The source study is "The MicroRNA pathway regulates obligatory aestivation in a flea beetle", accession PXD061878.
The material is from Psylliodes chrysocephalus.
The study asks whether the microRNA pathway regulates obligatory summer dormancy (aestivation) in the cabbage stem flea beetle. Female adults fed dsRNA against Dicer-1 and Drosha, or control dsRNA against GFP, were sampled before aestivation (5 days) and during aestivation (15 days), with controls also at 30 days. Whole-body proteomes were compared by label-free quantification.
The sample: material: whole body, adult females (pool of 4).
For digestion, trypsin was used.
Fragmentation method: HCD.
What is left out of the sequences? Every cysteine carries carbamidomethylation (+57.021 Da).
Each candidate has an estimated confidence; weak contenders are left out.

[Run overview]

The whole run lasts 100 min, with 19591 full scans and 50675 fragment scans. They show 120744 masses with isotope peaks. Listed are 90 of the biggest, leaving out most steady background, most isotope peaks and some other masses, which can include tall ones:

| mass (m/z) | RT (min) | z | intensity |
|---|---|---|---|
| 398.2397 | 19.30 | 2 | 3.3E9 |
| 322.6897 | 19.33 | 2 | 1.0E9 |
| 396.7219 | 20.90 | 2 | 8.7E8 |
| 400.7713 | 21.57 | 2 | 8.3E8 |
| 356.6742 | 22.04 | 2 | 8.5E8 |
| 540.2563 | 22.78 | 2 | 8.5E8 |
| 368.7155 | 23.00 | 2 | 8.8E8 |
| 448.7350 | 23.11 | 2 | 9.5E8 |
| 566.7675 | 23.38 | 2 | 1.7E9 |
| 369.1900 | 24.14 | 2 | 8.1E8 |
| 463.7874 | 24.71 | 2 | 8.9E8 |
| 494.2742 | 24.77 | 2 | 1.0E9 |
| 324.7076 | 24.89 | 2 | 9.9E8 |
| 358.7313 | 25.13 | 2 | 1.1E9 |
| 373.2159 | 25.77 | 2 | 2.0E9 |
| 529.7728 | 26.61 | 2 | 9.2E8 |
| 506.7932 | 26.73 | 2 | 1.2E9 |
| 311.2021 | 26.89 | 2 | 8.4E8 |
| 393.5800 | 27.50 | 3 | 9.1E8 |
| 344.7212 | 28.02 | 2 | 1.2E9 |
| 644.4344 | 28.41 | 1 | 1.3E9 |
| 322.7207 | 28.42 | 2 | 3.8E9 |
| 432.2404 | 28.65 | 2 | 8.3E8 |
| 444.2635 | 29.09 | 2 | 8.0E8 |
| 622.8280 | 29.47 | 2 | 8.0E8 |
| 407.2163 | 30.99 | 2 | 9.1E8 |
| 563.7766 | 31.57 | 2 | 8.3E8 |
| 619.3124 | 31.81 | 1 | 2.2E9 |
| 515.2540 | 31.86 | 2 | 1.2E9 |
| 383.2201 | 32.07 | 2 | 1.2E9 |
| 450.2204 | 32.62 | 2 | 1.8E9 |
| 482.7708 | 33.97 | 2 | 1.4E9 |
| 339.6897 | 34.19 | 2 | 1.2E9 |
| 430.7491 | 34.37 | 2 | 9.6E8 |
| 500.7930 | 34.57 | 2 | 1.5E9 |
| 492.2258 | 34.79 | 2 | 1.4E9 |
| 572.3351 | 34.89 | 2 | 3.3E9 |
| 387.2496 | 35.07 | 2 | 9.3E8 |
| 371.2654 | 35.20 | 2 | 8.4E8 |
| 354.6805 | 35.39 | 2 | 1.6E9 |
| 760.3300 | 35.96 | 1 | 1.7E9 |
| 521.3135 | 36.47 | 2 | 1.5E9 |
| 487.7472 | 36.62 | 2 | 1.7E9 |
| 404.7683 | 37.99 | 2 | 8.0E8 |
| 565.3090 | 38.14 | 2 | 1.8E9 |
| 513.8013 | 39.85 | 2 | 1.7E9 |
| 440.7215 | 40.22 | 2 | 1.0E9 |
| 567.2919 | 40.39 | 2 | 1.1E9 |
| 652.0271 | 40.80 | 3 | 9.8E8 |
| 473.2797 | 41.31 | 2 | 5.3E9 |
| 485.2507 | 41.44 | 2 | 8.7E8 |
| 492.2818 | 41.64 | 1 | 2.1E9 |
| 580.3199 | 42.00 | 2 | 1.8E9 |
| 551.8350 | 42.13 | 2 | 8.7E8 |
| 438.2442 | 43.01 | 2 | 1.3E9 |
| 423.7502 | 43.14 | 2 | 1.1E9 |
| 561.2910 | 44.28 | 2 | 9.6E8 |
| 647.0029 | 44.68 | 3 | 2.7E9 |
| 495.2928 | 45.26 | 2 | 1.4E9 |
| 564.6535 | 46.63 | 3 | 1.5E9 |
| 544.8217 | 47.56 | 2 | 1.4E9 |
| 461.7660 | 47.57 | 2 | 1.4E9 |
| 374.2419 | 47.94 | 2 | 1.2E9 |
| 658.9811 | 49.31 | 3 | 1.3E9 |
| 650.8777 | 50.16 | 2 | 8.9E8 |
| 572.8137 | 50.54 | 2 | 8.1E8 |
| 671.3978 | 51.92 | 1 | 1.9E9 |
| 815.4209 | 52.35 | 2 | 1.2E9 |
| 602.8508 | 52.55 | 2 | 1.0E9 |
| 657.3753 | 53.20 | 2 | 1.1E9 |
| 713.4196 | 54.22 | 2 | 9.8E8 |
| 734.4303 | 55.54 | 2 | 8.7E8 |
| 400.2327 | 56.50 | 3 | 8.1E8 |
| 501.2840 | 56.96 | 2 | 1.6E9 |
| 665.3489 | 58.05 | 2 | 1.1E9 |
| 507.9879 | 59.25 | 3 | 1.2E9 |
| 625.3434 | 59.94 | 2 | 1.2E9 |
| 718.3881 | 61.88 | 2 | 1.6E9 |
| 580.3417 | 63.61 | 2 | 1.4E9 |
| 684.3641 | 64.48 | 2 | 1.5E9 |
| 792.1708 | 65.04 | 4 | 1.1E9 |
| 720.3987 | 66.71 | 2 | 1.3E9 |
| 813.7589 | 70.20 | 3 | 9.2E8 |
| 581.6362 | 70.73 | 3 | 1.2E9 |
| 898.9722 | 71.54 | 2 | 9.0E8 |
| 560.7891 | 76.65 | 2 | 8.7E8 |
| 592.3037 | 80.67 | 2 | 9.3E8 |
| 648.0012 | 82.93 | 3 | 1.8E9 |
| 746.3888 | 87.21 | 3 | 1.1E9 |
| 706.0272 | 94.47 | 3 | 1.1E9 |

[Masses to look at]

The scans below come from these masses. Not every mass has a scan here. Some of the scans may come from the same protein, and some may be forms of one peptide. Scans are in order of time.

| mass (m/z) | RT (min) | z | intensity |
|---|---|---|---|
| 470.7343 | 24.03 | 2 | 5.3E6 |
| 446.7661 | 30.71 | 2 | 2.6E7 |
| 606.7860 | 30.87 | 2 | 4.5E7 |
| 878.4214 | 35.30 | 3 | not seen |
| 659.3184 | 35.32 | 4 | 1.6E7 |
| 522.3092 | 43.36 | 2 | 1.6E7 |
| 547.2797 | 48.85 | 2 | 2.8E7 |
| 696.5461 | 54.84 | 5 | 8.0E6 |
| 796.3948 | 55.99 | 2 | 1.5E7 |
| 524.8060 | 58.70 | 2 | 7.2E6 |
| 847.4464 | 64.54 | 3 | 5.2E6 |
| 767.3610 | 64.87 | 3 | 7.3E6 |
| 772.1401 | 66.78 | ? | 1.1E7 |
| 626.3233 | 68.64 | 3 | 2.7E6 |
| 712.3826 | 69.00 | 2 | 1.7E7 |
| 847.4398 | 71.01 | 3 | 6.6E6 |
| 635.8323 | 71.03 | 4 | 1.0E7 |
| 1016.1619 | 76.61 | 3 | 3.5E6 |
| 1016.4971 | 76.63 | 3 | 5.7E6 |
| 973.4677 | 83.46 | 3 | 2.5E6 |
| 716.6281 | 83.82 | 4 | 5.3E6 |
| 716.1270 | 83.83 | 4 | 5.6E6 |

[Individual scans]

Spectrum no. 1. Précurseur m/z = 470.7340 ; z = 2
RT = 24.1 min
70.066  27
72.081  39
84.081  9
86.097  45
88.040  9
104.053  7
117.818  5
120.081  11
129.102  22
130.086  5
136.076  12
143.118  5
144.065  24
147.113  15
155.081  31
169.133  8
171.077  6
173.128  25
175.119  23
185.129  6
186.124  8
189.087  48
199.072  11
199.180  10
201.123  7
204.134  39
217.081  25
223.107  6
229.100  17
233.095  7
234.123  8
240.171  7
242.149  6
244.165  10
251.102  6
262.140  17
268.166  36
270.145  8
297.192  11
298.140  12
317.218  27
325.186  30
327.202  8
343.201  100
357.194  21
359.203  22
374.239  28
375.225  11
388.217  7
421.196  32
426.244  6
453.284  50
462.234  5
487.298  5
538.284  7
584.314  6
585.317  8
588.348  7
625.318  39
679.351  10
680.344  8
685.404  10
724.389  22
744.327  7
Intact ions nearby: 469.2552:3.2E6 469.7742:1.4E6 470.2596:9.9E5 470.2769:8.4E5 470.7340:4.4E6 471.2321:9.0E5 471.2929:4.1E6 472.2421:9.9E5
Explained peaks: 147.113 (y1), 262.140 (y2), 375.225 (y3), 538.284 (y4), 625.318 (y5), 724.389 (y6), 217.081 (b2), 129.102 (y1-H2O), 130.086 (y1-NH3), 199.072 (b2-H2O), 298.140 (b3-H2O), 88.040 (a1), 189.087 (a2), 72.081 (immonium V), 84.081 (immonium K-NH3), 86.097 (immonium L/I), 136.076 (immonium Y)
Proposed peptide: DTVSYLDK - 0.99
Protein: Adenylosuccinate synthetase (PSYICH_LOCUS11060, A0A9P0CX26)

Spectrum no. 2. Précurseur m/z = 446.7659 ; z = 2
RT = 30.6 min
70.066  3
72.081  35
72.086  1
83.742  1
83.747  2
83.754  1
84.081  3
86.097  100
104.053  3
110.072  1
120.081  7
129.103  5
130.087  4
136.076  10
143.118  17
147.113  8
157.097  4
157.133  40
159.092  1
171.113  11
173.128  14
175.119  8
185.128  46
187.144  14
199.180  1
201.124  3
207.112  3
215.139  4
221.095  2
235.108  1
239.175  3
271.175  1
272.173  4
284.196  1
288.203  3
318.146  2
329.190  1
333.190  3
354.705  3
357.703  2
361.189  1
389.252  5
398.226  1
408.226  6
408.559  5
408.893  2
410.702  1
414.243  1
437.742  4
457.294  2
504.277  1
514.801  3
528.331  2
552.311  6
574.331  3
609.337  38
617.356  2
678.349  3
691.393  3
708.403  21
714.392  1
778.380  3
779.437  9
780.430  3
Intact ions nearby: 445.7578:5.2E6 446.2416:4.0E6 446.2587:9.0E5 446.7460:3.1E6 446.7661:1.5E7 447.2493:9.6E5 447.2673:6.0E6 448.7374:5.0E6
Explained peaks: 175.119 (y1), 288.203 (y2), 389.252 (y3), 552.311 (y4), 609.337 (y5), 708.403 (y6), 354.705 (y6^2), 779.437 (y7), 185.128 (b2), 284.196 (b3), 504.277 (b5), 271.175 (y2-NH3), 157.133 (a2), 129.103 (int(VG-CO)), 143.118 (int(AV-CO)), 157.097 (int(VG)), 171.113 (int(AV)), 187.144 (int(TL-CO)), 215.139 (int(TL)), 72.081 (immonium V), 86.097 (immonium L/I), 136.076 (immonium Y)
Proposed peptide: LAVGYTLR - 0.99
Protein: Adenylosuccinate synthetase (PSYICH_LOCUS11060, A0A9P0CX26)

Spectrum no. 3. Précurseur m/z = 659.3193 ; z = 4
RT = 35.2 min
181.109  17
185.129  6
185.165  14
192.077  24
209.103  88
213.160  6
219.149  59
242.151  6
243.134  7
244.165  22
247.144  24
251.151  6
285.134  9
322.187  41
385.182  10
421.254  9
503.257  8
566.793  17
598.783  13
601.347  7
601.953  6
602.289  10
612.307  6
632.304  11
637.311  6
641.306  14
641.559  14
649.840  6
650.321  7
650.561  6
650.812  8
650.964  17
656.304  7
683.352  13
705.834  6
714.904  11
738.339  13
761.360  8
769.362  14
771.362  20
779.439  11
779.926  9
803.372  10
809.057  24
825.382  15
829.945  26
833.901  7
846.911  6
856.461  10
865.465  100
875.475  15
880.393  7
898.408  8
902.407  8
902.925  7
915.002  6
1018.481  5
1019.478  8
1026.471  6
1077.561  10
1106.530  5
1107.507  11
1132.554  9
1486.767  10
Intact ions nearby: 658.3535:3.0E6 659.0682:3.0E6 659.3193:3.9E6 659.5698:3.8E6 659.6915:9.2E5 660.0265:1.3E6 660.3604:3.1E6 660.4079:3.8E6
Explained peaks: 503.257 (y4), 632.304 (y5), 769.362 (y6), 385.182 (y6^2), 898.408 (y7), 1026.471 (y8), 598.783 (y10^2), 656.304 (y11^2), 705.834 (y12^2), 833.901 (y14^2), 902.407 (y15^2), 601.953 (y15^3), 650.964 (y16^3), 738.339 (y18^3), 771.362 (y19^3), 809.057 (y20^3), 641.306 (y21^4), 209.103 (b2), 322.187 (b3), 421.254 (b4), 683.352 (b6), 612.307 (b10^2), 880.393 (y7-H2O), 761.360 (y13-NH3^2), 825.382 (y14-NH3^2), 181.109 (a2), 185.165 (int(LV-CO)), 213.160 (int(LV)), 219.149 (int(VF-CO)), 242.151 (int(LQ)), 247.144 (int(VF)), 251.151 (int(HL)), 285.134 (int(FH)), 602.289 (y15^3 isotope), 641.559 (y21^4 isotope)
Proposed peptide: AHLVFDFHQQVDGLQEHENNQK as its M+1 isotope - 0.99
Protein: Adenylosuccinate synthetase (PSYICH_LOCUS11060, A0A9P0CX26)

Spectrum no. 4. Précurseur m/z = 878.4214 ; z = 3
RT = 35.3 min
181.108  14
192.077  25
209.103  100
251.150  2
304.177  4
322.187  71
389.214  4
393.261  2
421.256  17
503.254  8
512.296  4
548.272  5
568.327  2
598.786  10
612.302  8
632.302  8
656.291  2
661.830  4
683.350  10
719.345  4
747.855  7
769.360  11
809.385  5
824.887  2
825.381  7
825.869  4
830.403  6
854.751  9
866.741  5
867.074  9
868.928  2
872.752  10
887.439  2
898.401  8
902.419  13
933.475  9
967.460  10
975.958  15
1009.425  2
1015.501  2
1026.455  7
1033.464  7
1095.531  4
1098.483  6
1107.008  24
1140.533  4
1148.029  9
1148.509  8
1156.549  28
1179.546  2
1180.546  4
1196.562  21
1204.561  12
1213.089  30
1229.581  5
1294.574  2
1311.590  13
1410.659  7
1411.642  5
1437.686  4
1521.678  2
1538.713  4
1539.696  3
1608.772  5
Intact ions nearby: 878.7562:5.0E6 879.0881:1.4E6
Explained peaks: 389.214 (y3), 503.254 (y4), 632.302 (y5), 769.360 (y6), 898.401 (y7), 1026.455 (y8), 1196.562 (y10), 598.786 (y10^2), 1311.590 (y11), 656.291 (y11^2), 1410.659 (y12), 1538.713 (y13), 902.419 (y15^2), 975.958 (y16^2), 1033.464 (y17^2), 1107.008 (y18^2), 1156.549 (y19^2), 1213.089 (y20^2), 209.103 (b2), 322.187 (b3), 421.256 (b4), 568.327 (b5), 683.350 (b6), 830.403 (b7), 967.460 (b8), 1095.531 (b9), 548.272 (b9^2), 612.302 (b10^2), 661.830 (b11^2), 1437.686 (b12), 719.345 (b12^2), 747.855 (b13^2), 1009.425 (y8-NH3), 1179.546 (y10-NH3), 1294.574 (y11-NH3), 1521.678 (y13-NH3), 824.887 (y14-H2O^2), 825.381 (y14-NH3^2), 1098.483 (y18-NH3^2), 1148.029 (y19-NH3^2), 1204.561 (y20-NH3^2), 304.177 (b3-H2O), 181.108 (a2), 393.261 (a4), 872.752 (prec-NH3^3), 251.150 (int(HL))
Proposed peptide: AHLVFDFHQQVDGLQEHENNQK - 0.99
Protein: Adenylosuccinate synthetase (PSYICH_LOCUS11060, A0A9P0CX26)

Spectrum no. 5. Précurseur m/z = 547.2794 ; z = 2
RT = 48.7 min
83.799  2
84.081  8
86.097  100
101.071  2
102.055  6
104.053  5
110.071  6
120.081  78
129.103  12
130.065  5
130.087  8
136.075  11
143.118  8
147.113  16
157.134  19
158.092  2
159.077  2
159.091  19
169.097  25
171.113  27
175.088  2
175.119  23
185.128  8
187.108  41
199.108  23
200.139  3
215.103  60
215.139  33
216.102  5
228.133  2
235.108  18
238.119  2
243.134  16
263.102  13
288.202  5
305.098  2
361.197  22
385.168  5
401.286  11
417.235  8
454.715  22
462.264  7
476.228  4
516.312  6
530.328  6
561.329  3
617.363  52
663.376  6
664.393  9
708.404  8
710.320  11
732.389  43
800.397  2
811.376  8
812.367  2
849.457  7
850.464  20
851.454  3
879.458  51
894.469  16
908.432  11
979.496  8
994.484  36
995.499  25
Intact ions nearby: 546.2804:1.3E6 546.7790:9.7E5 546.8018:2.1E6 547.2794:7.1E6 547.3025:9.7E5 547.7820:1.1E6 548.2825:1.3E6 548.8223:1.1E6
Explained peaks: 175.119 (y1), 288.202 (y2), 401.286 (y3), 530.328 (y4), 617.363 (y5), 732.389 (y6), 879.458 (y7), 994.484 (y8), 215.103 (b2), 158.092 (y1-NH3), 187.108 (a2), 215.139 (int(EL-CO)), 235.108 (int(DF-CO)), 243.134 (int(EL)), 263.102 (int(DF)), 86.097 (immonium L/I), 102.055 (immonium E), 120.081 (immonium F)
Proposed peptide: VDFDSELLR - 0.99
Protein: Adenylosuccinate synthetase (PSYICH_LOCUS11060, A0A9P0CX26)

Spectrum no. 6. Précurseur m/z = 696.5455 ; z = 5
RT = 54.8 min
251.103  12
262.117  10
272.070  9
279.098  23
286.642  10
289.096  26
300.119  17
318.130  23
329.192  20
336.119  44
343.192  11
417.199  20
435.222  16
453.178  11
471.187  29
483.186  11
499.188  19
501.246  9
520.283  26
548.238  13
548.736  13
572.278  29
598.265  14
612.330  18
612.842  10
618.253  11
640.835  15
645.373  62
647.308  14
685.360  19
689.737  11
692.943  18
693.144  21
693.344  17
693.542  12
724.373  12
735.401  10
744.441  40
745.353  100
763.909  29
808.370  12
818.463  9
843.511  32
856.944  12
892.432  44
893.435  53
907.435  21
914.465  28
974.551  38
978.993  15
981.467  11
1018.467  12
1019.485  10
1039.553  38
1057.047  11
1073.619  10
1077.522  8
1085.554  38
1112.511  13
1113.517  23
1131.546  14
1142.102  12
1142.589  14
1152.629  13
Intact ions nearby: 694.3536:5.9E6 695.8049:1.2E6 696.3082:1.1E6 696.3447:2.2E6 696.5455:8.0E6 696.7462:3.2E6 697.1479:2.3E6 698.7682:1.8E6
Explained peaks: 435.222 (y4), 572.278 (y5), 286.642 (y5^2), 685.360 (y6), 1039.553 (y10), 520.283 (y10^2), 1152.629 (y11), 914.465 (y16^2), 978.993 (y17^2), 1057.047 (y19^2), 1085.554 (y20^2), 1142.102 (y21^2), 289.096 (b2), 548.736 (b11^2), 598.265 (b12^2), 907.435 (b18^2), 272.070 (b2-NH3), 692.943 (prec-NH3^5), 693.144 (prec-NH3^5 isotope), 693.344 (prec-NH3^5 2nd isotope), 693.542 (prec-NH3^5 3rd isotope)
Proposed peptide: CQGGNNAGHTVVIGGVEYDFHLLPSGIIHSNSK as its M+1 isotope - 0.90
Protein: Adenylosuccinate synthetase (PSYICH_LOCUS11060, A0A9P0CX26)

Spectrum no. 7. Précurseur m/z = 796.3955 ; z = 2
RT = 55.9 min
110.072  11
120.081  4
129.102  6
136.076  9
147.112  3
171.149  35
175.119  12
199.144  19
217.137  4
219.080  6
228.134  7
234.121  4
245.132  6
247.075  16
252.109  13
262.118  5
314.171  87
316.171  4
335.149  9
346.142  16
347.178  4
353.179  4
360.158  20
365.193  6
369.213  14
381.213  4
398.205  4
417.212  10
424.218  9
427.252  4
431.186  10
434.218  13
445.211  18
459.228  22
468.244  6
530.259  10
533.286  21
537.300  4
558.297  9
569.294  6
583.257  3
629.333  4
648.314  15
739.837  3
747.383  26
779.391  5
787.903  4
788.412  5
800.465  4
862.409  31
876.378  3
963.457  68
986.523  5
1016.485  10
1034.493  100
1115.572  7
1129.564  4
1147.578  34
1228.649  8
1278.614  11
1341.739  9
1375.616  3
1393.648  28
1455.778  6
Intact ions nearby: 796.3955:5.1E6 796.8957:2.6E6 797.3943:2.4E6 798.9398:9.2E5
Explained peaks: 175.119 (y1), 335.149 (y2), 434.218 (y3), 533.286 (y4), 648.314 (y5), 747.383 (y6), 862.409 (y7), 963.457 (y8), 1034.493 (y9), 1147.578 (y10), 1278.614 (y11), 1393.648 (y12), 199.144 (b2), 314.171 (b3), 445.211 (b4), 558.297 (b5), 629.333 (b6), 1016.485 (y9-H2O), 1129.564 (y10-H2O), 171.149 (a2), 217.137 (int(ML-CO)), 219.080 (int(DM-CO)), 245.132 (int(ML)), 247.075 (int(DM)), 316.171 (int(MLA)), 346.142 (int(VDM)), 360.158 (int(DML)), 459.228 (int(VDML))
Proposed peptide: VVDMLATDVDVVCR - 0.99
Protein: Adenylosuccinate synthetase (PSYICH_LOCUS11060, A0A9P0CX26)
Probable co-eluting peptide: HNLLEADINILGDR, 2+, precursor 796.93. Ions: 252.109 (b2), 365.193 (b3), 800.465 (y7), 986.523 (y9), 1115.572 (y10), 1228.649 (y11), 1341.739 (y12), 1455.778 (y13)

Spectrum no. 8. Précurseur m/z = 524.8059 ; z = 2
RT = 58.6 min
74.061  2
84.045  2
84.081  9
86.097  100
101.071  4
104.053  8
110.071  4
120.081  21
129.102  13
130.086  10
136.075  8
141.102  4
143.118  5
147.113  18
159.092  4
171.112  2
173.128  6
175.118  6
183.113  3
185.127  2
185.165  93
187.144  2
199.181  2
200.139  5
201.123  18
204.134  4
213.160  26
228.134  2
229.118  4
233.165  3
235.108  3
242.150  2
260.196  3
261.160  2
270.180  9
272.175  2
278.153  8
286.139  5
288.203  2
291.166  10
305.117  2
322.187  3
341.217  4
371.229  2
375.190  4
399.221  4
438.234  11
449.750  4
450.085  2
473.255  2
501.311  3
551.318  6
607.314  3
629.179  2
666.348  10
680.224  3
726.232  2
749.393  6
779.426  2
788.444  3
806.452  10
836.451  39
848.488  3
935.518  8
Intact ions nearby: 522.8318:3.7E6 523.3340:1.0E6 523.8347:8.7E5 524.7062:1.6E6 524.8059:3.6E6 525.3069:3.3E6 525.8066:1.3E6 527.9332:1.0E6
Explained peaks: 147.113 (y1), 204.134 (y2), 291.166 (y3), 438.234 (y4), 551.318 (y5), 666.348 (y6), 779.426 (y7), 836.451 (y8), 935.518 (y9), 213.160 (b2), 270.180 (b3), 129.102 (y1-H2O), 130.086 (y1-NH3), 185.165 (a2), 143.118 (int(GI-CO)), 171.112 (int(GI)), 201.123 (int(ID-CO)), 229.118 (int(ID)), 233.165 (int(IF-CO)), 235.108 (int(FS)), 261.160 (int(IF)), 286.139 (int(GID)), 399.221 (int(GIDI)), 84.081 (immonium K-NH3), 86.097 (immonium L/I), 120.081 (immonium F)
Proposed peptide: LVGIDIFSGK - 0.99
Protein: Eukaryotic translation initiation factor 5A (PSYICH_LOCUS9746, A0A9P0GHB2)

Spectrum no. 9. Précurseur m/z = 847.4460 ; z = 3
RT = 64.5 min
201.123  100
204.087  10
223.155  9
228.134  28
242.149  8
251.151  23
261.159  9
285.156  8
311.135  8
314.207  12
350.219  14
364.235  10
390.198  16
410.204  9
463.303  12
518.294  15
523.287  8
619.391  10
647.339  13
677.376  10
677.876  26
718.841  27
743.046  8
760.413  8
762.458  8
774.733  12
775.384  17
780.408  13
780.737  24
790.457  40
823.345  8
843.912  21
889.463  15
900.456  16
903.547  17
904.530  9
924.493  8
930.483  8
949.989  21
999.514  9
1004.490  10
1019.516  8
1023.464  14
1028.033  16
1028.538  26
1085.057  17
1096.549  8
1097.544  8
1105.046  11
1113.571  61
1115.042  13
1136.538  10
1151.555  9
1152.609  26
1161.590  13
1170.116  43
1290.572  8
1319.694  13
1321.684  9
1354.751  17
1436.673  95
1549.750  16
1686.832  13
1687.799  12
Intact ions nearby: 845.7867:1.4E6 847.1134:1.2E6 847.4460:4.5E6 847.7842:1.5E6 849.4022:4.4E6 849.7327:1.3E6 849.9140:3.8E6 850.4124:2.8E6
Explained peaks: 390.198 (y3), 518.294 (y4), 647.339 (y5), 760.413 (y6), 889.463 (y7), 1004.490 (y8), 1151.555 (y9), 1436.673 (y12), 718.841 (y12^2), 1549.750 (y13), 775.384 (y13^2), 1686.832 (y14), 843.912 (y14^2), 900.456 (y15^2), 949.989 (y16^2), 999.514 (y17^2), 1028.033 (y18^2), 1085.057 (y19^2), 1113.571 (y20^2), 1170.116 (y21^2), 780.408 (y21^3), 201.123 (b2), 314.207 (b3), 1019.516 (y18-NH3^2), 1105.046 (y20-NH3^2), 1161.590 (y21-NH3^2), 223.155 (int(IH-CO)), 251.151 (int(IH)), 285.156 (int(IGN)), 350.219 (int(VIH)), 364.235 (int(IHL)), 463.303 (int(VIHL)), 780.737 (y21^3 isotope), 1028.538 (y18^2 isotope)
Proposed peptide: SIIGNGVVIHLPGMFDEIEKNEK as its M+1 isotope - 0.99
Protein: Adenylosuccinate synthetase (PSYICH_LOCUS11060, A0A9P0CX26)

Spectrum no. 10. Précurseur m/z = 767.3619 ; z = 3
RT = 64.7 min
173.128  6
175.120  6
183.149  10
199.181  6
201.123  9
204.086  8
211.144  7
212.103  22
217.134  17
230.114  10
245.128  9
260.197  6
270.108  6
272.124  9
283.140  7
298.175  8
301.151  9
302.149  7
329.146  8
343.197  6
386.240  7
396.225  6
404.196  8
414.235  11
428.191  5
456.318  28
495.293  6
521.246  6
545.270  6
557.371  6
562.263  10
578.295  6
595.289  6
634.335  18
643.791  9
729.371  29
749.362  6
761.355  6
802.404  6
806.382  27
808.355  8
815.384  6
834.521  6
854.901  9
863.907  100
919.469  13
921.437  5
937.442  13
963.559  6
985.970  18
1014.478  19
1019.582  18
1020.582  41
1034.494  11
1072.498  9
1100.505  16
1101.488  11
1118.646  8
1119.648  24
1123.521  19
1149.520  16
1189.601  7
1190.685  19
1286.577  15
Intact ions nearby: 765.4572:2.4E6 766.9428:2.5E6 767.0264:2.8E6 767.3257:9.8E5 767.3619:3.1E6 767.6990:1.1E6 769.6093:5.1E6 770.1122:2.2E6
Explained peaks: 175.120 (y1), 521.246 (y4), 634.335 (y5), 749.362 (y6), 806.382 (y7), 919.469 (y8), 1034.494 (y9), 1149.520 (y10), 1286.577 (y11), 643.791 (y11^2), 815.384 (y14^2), 863.907 (y15^2), 937.442 (y16^2), 985.970 (y17^2), 1014.478 (y18^2), 1100.505 (y20^2), 272.124 (b3), 329.146 (b4), 245.128 (y2-NH3), 854.901 (y15-H2O^2), 301.151 (a4), 761.355 (prec-NH3^3), 270.108 (int(DGP)), 302.149 (int(GPF)), 578.295 (int(PTELH))
Proposed peptide: VGDGPFPTELHDDIGDLMQSR as its M+1 isotope - 0.99
Protein: Adenylosuccinate synthetase (PSYICH_LOCUS11060, A0A9P0CX26)

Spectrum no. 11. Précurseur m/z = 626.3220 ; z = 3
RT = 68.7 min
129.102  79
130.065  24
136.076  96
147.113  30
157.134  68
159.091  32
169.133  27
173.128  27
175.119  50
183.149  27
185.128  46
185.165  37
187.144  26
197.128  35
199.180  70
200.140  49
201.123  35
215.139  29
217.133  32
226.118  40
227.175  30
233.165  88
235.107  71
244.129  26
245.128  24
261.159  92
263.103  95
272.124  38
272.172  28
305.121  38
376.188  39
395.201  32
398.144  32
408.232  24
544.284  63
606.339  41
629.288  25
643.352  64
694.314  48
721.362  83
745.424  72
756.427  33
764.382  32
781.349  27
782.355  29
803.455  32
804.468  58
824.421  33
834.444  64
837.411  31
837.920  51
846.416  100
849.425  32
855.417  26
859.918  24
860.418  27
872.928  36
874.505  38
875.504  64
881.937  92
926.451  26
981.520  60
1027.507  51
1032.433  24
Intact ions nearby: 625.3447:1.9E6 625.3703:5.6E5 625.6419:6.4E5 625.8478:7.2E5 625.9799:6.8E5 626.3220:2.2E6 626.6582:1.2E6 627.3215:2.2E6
Explained peaks: no assignments
Proposed peptide: unassigned

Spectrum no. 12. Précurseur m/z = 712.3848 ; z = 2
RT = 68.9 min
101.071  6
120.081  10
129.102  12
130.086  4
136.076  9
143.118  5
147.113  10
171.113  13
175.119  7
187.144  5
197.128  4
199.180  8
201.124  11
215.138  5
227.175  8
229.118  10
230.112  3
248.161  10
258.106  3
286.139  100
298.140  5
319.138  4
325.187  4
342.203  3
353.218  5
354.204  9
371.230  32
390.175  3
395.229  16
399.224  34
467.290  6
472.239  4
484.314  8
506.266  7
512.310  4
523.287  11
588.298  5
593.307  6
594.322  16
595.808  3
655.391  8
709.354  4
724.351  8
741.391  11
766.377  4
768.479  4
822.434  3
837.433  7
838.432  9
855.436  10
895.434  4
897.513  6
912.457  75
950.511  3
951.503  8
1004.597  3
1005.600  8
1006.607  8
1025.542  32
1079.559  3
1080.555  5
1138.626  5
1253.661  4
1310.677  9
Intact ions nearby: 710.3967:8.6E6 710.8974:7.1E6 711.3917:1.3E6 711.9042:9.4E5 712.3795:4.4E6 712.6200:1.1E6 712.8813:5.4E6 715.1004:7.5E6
Explained peaks: 147.113 (y1), 248.161 (y2), 395.229 (y3), 523.287 (y4), 594.322 (y5), 741.391 (y6), 855.436 (y7), 912.457 (y8), 1025.542 (y9), 1138.626 (y10), 1253.661 (y11), 1310.677 (y12), 171.113 (b2), 286.139 (b3), 399.224 (b4), 512.310 (b5), 129.102 (y1-H2O), 130.086 (y1-NH3), 506.266 (y4-NH3), 837.433 (y7-H2O), 895.434 (y8-NH3), 143.118 (a2), 371.230 (a4), 484.314 (a5), 199.180 (int(LL-CO)), 201.124 (int(DL-CO)), 227.175 (int(LL)), 229.118 (int(DL)), 319.138 (int(GNF)), 342.203 (int(DLL)), 390.175 (int(GNFA)), 101.071 (immonium Q), 120.081 (immonium F)
Proposed peptide: IGDLLGNFAQFTK - 0.99
Protein: Adenylosuccinate synthetase (PSYICH_LOCUS11060, A0A9P0CX26)

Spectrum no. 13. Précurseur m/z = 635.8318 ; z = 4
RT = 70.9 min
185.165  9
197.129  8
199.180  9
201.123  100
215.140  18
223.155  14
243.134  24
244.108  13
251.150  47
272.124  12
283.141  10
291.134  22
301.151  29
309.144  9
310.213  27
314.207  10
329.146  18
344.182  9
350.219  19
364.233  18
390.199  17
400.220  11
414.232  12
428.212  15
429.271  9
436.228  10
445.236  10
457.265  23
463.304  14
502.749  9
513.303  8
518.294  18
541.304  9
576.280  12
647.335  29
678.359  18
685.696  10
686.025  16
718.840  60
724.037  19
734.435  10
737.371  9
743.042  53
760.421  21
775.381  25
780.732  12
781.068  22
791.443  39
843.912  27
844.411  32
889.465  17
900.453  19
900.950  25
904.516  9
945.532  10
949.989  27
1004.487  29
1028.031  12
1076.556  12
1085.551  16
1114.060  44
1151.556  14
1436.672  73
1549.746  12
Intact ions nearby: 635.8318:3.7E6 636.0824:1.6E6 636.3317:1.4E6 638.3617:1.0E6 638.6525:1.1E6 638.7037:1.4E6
Explained peaks: 390.199 (y3), 518.294 (y4), 647.335 (y5), 760.421 (y6), 889.465 (y7), 445.236 (y7^2), 1004.487 (y8), 502.749 (y8^2), 1151.556 (y9), 576.280 (y9^2), 1436.672 (y12), 718.840 (y12^2), 1549.746 (y13), 775.381 (y13^2), 843.912 (y14^2), 900.453 (y15^2), 949.989 (y16^2), 1028.031 (y18^2), 685.696 (y18^3), 1085.551 (y19^2), 724.037 (y19^3), 1114.060 (y20^2), 743.042 (y20^3), 780.732 (y21^3), 201.123 (b2), 314.207 (b3), 436.228 (y7-H2O^2), 1076.556 (y19-H2O^2), 215.140 (int(EI-CO)), 223.155 (int(IH-CO)), 243.134 (int(EI)), 251.150 (int(IH)), 272.124 (int(N[+0.9840]GV)), 329.146 (int(GN[+0.9840]GV)), 350.219 (int(VIH)), 364.233 (int(IHL)), 463.304 (int(VIHL)), 686.025 (y18^3 isotope), 781.068 (y21^3 isotope), 844.411 (y14^2 isotope), 900.950 (y15^2 isotope)
Proposed peptide: SIIGN[+0.9840]GVVIHLPGMFDEIEKNEK - 0.98
Protein: Adenylosuccinate synthetase (PSYICH_LOCUS11060, A0A9P0CX26)

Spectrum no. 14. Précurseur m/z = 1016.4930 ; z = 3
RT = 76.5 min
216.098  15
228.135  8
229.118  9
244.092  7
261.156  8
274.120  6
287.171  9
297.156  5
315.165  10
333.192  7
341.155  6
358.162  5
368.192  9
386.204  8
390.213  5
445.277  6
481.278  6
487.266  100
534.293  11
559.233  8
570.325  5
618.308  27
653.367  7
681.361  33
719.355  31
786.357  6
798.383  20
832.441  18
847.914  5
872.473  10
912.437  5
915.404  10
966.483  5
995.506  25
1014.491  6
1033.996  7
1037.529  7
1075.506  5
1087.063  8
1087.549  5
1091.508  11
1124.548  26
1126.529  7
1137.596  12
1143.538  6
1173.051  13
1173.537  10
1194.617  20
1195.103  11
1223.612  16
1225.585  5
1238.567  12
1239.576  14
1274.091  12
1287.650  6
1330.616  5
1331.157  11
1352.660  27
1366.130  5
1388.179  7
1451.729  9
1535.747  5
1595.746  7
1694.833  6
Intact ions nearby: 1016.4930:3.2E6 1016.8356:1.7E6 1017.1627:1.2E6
Explained peaks: 333.192 (y2), 390.213 (y3), 487.266 (y4), 618.308 (y5), 719.355 (y6), 832.441 (y7), 995.506 (y8), 1223.612 (y10), 1451.729 (y12), 1091.508 (y19^2), 534.293 (b4), 681.361 (b5), 966.483 (b8), 1037.529 (b9), 1124.548 (b10), 1239.576 (b11), 1352.660 (b12), 1595.746 (b14), 798.383 (b14^2), 1694.833 (b15), 847.914 (b15^2), 912.437 (b16^2), 1126.529 (y20-NH3^2), 653.367 (a5), 216.098 (int(NE-CO)), 228.135 (int(LN)), 229.118 (int(DL)), 244.092 (int(NE)), 358.162 (int(EVE)), 559.233 (int(PSTASD))
Proposed peptide: KIEYFPSTASDLNEVEVEYLTMPGWK as its M+1 isotope - 0.99
Protein: Adenylosuccinate synthetase (PSYICH_LOCUS11060, A0A9P0CX26)

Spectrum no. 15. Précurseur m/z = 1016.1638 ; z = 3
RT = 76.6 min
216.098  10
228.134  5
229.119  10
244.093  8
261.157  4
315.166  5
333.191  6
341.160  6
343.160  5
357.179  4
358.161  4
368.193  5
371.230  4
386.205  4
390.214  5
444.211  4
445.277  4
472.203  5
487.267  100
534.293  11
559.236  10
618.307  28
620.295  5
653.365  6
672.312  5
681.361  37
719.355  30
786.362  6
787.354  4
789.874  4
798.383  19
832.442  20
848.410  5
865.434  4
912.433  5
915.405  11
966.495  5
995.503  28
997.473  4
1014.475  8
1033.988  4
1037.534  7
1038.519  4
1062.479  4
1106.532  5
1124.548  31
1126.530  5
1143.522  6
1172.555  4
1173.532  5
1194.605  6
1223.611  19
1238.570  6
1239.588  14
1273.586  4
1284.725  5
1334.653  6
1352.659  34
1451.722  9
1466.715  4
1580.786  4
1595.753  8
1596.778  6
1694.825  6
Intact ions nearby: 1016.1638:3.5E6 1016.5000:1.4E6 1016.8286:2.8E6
Explained peaks: 333.191 (y2), 390.214 (y3), 487.267 (y4), 618.307 (y5), 719.355 (y6), 832.442 (y7), 995.503 (y8), 1223.611 (y10), 1451.722 (y12), 371.230 (b3), 534.293 (b4), 681.361 (b5), 966.495 (b8), 1037.534 (b9), 1239.588 (b11), 620.295 (b11^2), 1352.659 (b12), 1466.715 (b13), 1595.753 (b14), 798.383 (b14^2), 1694.825 (b15), 912.433 (b16^2), 1126.530 (y20-NH3^2), 848.410 (b7-NH3), 1334.653 (b12-H2O), 789.874 (b14-NH3^2), 653.365 (a5), 216.098 (int(NE-CO)), 228.134 (int(LN)), 229.119 (int(DL)), 244.093 (int(NE)), 341.160 (int(PGW)), 343.160 (int(DLN)), 357.179 (int(LNE)), 358.161 (int(EVE)), 444.211 (int(PSTAS)), 472.203 (int(DLNE)), 559.236 (int(PSTASD))
Proposed peptide: KIEYFPSTASDLNEVEVEYLTMPGWK - 0.99
Protein: Adenylosuccinate synthetase (PSYICH_LOCUS11060, A0A9P0CX26)

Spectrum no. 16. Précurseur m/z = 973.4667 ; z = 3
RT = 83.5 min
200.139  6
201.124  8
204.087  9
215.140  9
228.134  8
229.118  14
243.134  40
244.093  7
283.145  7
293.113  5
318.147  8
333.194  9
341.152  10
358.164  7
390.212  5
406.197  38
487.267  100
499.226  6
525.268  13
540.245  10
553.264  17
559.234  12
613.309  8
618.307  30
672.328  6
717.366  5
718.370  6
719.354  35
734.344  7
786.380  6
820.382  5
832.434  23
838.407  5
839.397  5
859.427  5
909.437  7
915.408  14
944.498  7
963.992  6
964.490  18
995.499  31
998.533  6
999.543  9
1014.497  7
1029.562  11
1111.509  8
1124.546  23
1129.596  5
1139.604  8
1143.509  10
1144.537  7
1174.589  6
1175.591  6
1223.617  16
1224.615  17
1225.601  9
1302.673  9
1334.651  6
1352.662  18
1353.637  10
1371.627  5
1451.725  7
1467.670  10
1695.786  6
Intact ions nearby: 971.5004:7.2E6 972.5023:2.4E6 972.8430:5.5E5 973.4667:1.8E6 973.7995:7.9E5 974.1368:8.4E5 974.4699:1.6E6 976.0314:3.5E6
Relative to scan 15, this peptide measures about 128.09 Da lighter. Shared peaks include scan 15's y3, y4, y5, y6, y7, y8, y10 and y12. Moved by the same mass: that scan's b3 to 243.134 (b2 here), b4 to 406.197 (b3 here), b5 to 553.264 (b4 here), b8 to 838.407 (b7 here), b9 to 909.437 (b8 here).
Explained peaks: 333.194 (y2), 390.212 (y3), 487.267 (y4), 618.307 (y5), 719.354 (y6), 832.434 (y7), 995.499 (y8), 1124.546 (y9), 1223.617 (y10), 1352.662 (y11), 1451.725 (y12), 243.134 (b2), 406.197 (b3), 553.264 (b4), 838.407 (b7), 909.437 (b8), 1111.509 (b10), 1467.670 (b13), 1695.786 (b15), 1334.651 (y11-H2O), 717.366 (y12-H2O^2), 839.397 (y14-NH3^2), 820.382 (b7-H2O), 215.140 (a2), 525.268 (a4), 200.139 (int(LN-CO)), 201.124 (int(DL-CO)), 228.134 (int(LN)), 229.118 (int(DL)), 244.093 (int(NE)), 293.113 (int(EY)), 358.164 (int(EVE)), 559.234 (int(PSTASD)), 1224.615 (y10 isotope)
Proposed peptide: IEYFPSTASDLNEVEVEYLTMPGWK - 0.99
Protein: Adenylosuccinate synthetase (PSYICH_LOCUS11060, A0A9P0CX26)

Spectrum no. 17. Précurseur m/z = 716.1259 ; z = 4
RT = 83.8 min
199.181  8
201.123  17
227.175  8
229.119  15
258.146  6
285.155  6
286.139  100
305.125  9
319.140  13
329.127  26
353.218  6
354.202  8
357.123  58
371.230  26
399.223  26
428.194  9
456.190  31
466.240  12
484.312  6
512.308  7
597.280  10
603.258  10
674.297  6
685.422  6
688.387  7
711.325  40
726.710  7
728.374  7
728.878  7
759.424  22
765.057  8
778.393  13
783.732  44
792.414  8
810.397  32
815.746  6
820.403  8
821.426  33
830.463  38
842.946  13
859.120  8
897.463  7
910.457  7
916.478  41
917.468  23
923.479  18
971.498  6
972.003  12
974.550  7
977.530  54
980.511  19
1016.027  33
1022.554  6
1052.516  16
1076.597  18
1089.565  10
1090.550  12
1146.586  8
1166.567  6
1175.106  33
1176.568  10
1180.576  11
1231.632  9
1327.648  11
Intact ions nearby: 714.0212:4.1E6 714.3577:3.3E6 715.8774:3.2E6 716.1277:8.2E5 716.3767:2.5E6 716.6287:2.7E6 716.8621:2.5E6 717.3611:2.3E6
Explained peaks: 466.240 (y3), 597.280 (y4), 711.325 (y5), 810.397 (y6), 923.479 (y7), 1052.516 (y8), 1180.576 (y9), 1327.648 (y10), 728.374 (y11^2), 792.414 (y12^2), 842.946 (y13^2), 916.478 (y14^2), 980.511 (y15^2), 1016.027 (y16^2), 1089.565 (y17^2), 726.710 (y17^3), 1146.586 (y18^2), 783.732 (y19^3), 1231.632 (y20^2), 821.426 (y20^3), 859.120 (y21^3), 897.463 (y22^3), 286.139 (b3), 399.223 (b4), 512.308 (b5), 971.498 (y15-H2O^2), 972.003 (y15-NH3^2), 258.146 (a3), 371.230 (a4), 484.312 (a5), 199.181 (int(LL-CO)), 201.123 (int(DL-CO)), 227.175 (int(LL)), 229.119 (int(DL)), 285.155 (int(LGN)), 319.140 (int(GNF)), 728.878 (y11^2 isotope)
Proposed peptide: IGDLLGNFAQFTKKFQELVNMYQR as its M+1 isotope - 0.99
Protein: Adenylosuccinate synthetase (PSYICH_LOCUS11060, A0A9P0CX26)

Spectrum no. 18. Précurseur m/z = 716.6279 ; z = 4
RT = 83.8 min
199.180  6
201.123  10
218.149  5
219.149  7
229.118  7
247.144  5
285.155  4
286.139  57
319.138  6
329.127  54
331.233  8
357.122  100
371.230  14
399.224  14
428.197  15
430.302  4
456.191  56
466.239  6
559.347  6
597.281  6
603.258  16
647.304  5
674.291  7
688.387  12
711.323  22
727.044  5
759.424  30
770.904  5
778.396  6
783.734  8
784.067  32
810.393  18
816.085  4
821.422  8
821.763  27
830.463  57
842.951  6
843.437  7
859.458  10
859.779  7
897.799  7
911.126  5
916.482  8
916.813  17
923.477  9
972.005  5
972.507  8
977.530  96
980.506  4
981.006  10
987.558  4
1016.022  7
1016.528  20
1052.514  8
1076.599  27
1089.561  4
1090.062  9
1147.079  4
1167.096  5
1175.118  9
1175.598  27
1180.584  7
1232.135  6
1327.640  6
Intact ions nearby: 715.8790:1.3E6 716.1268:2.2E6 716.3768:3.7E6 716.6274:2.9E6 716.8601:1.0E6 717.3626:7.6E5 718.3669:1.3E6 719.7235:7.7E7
Explained peaks: 466.239 (y3), 597.281 (y4), 711.323 (y5), 810.393 (y6), 923.477 (y7), 1052.514 (y8), 1180.584 (y9), 1327.640 (y10), 842.951 (y13^2), 916.482 (y14^2), 980.506 (y15^2), 1016.022 (y16^2), 1089.561 (y17^2), 783.734 (y19^3), 821.422 (y20^3), 286.139 (b3), 399.224 (b4), 972.005 (y15-NH3^2), 371.230 (a4), 285.155 (int(LGN)), 319.138 (int(GNF)), 784.067 (y19^3 isotope), 821.763 (y20^3 isotope), 972.507 (y15-NH3^2 isotope), 981.006 (y15^2 isotope), 1016.528 (y16^2 isotope), 1090.062 (y17^2 isotope)
Proposed peptide: IGDLLGNFAQFTKKFQELVNMYQR as its M+3 isotope - 0.65; else IGDLLGN[+0.9840]FAQFTKKFQELVNMYQR as its M+2 isotope - 0.25; else IGDLLGNFAQ[+0.9840]FTKKFQELVNMYQR as its M+2 isotope - 0.10
The 1 Da shift has two readings: isotope or deamidation.
Protein: Adenylosuccinate synthetase (PSYICH_LOCUS11060, A0A9P0CX26)

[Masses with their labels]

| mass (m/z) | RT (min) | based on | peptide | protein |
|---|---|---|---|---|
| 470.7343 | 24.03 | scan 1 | DTVSYLDK | Adenylosuccinate synthetase (A0A9P0CX26) |
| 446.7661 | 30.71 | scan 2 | LAVGYTLR | Adenylosuccinate synthetase (A0A9P0CX26) |
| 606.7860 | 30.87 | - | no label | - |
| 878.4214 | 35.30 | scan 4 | AHLVFDFHQQVDGLQEHENNQK | Adenylosuccinate synthetase (A0A9P0CX26) |
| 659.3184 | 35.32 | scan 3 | AHLVFDFHQQVDGLQEHENNQK as its M+1 isotope | Adenylosuccinate synthetase (A0A9P0CX26) |
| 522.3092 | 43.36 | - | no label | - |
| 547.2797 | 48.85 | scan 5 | VDFDSELLR | Adenylosuccinate synthetase (A0A9P0CX26) |
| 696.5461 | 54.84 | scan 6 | CQGGNNAGHTVVIGGVEYDFHLLPSGIIHSNSK as its M+1 isotope | Adenylosuccinate synthetase (A0A9P0CX26) |
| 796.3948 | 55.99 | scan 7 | VVDMLATDVDVVCR | Adenylosuccinate synthetase (A0A9P0CX26) |
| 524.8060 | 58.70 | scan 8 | LVGIDIFSGK | Eukaryotic translation initiation factor 5A (A0A9P0GHB2) |
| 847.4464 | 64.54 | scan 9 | SIIGNGVVIHLPGMFDEIEKNEK as its M+1 isotope | Adenylosuccinate synthetase (A0A9P0CX26) |
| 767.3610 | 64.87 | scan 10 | VGDGPFPTELHDDIGDLMQSR as its M+1 isotope | Adenylosuccinate synthetase (A0A9P0CX26) |
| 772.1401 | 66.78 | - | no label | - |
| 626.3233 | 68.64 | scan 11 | no label | - |
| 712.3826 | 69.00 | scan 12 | IGDLLGNFAQFTK | Adenylosuccinate synthetase (A0A9P0CX26) |
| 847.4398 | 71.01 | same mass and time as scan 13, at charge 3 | SIIGN[+0.9840]GVVIHLPGMFDEIEKNEK | Adenylosuccinate synthetase (A0A9P0CX26) |
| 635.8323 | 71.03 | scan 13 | SIIGN[+0.9840]GVVIHLPGMFDEIEKNEK | Adenylosuccinate synthetase (A0A9P0CX26) |
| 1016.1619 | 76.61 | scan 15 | KIEYFPSTASDLNEVEVEYLTMPGWK | Adenylosuccinate synthetase (A0A9P0CX26) |
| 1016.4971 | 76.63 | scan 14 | KIEYFPSTASDLNEVEVEYLTMPGWK as its M+1 isotope | Adenylosuccinate synthetase (A0A9P0CX26) |
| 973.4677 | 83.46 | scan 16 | IEYFPSTASDLNEVEVEYLTMPGWK | Adenylosuccinate synthetase (A0A9P0CX26) |
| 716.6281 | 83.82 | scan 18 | IGDLLGNFAQFTKKFQELVNMYQR as its M+3 isotope (uncertain) | Adenylosuccinate synthetase (A0A9P0CX26) |
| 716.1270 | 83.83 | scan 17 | IGDLLGNFAQFTKKFQELVNMYQR as its M+1 isotope | Adenylosuccinate synthetase (A0A9P0CX26) |

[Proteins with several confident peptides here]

- Scans 1, 2, 3, 4, 5, 6, 7, 9, 10, 12, 13, 14, 15, 16, 17 and 18: 12 peptides of Adenylosuccinate synthetase (PSYICH_LOCUS11060, A0A9P0CX26). These scans cover residues 41-110, 126-147, 173-196, 203-211, 225-232, 295-315, 365-372 and 375-400 of its 448 residues.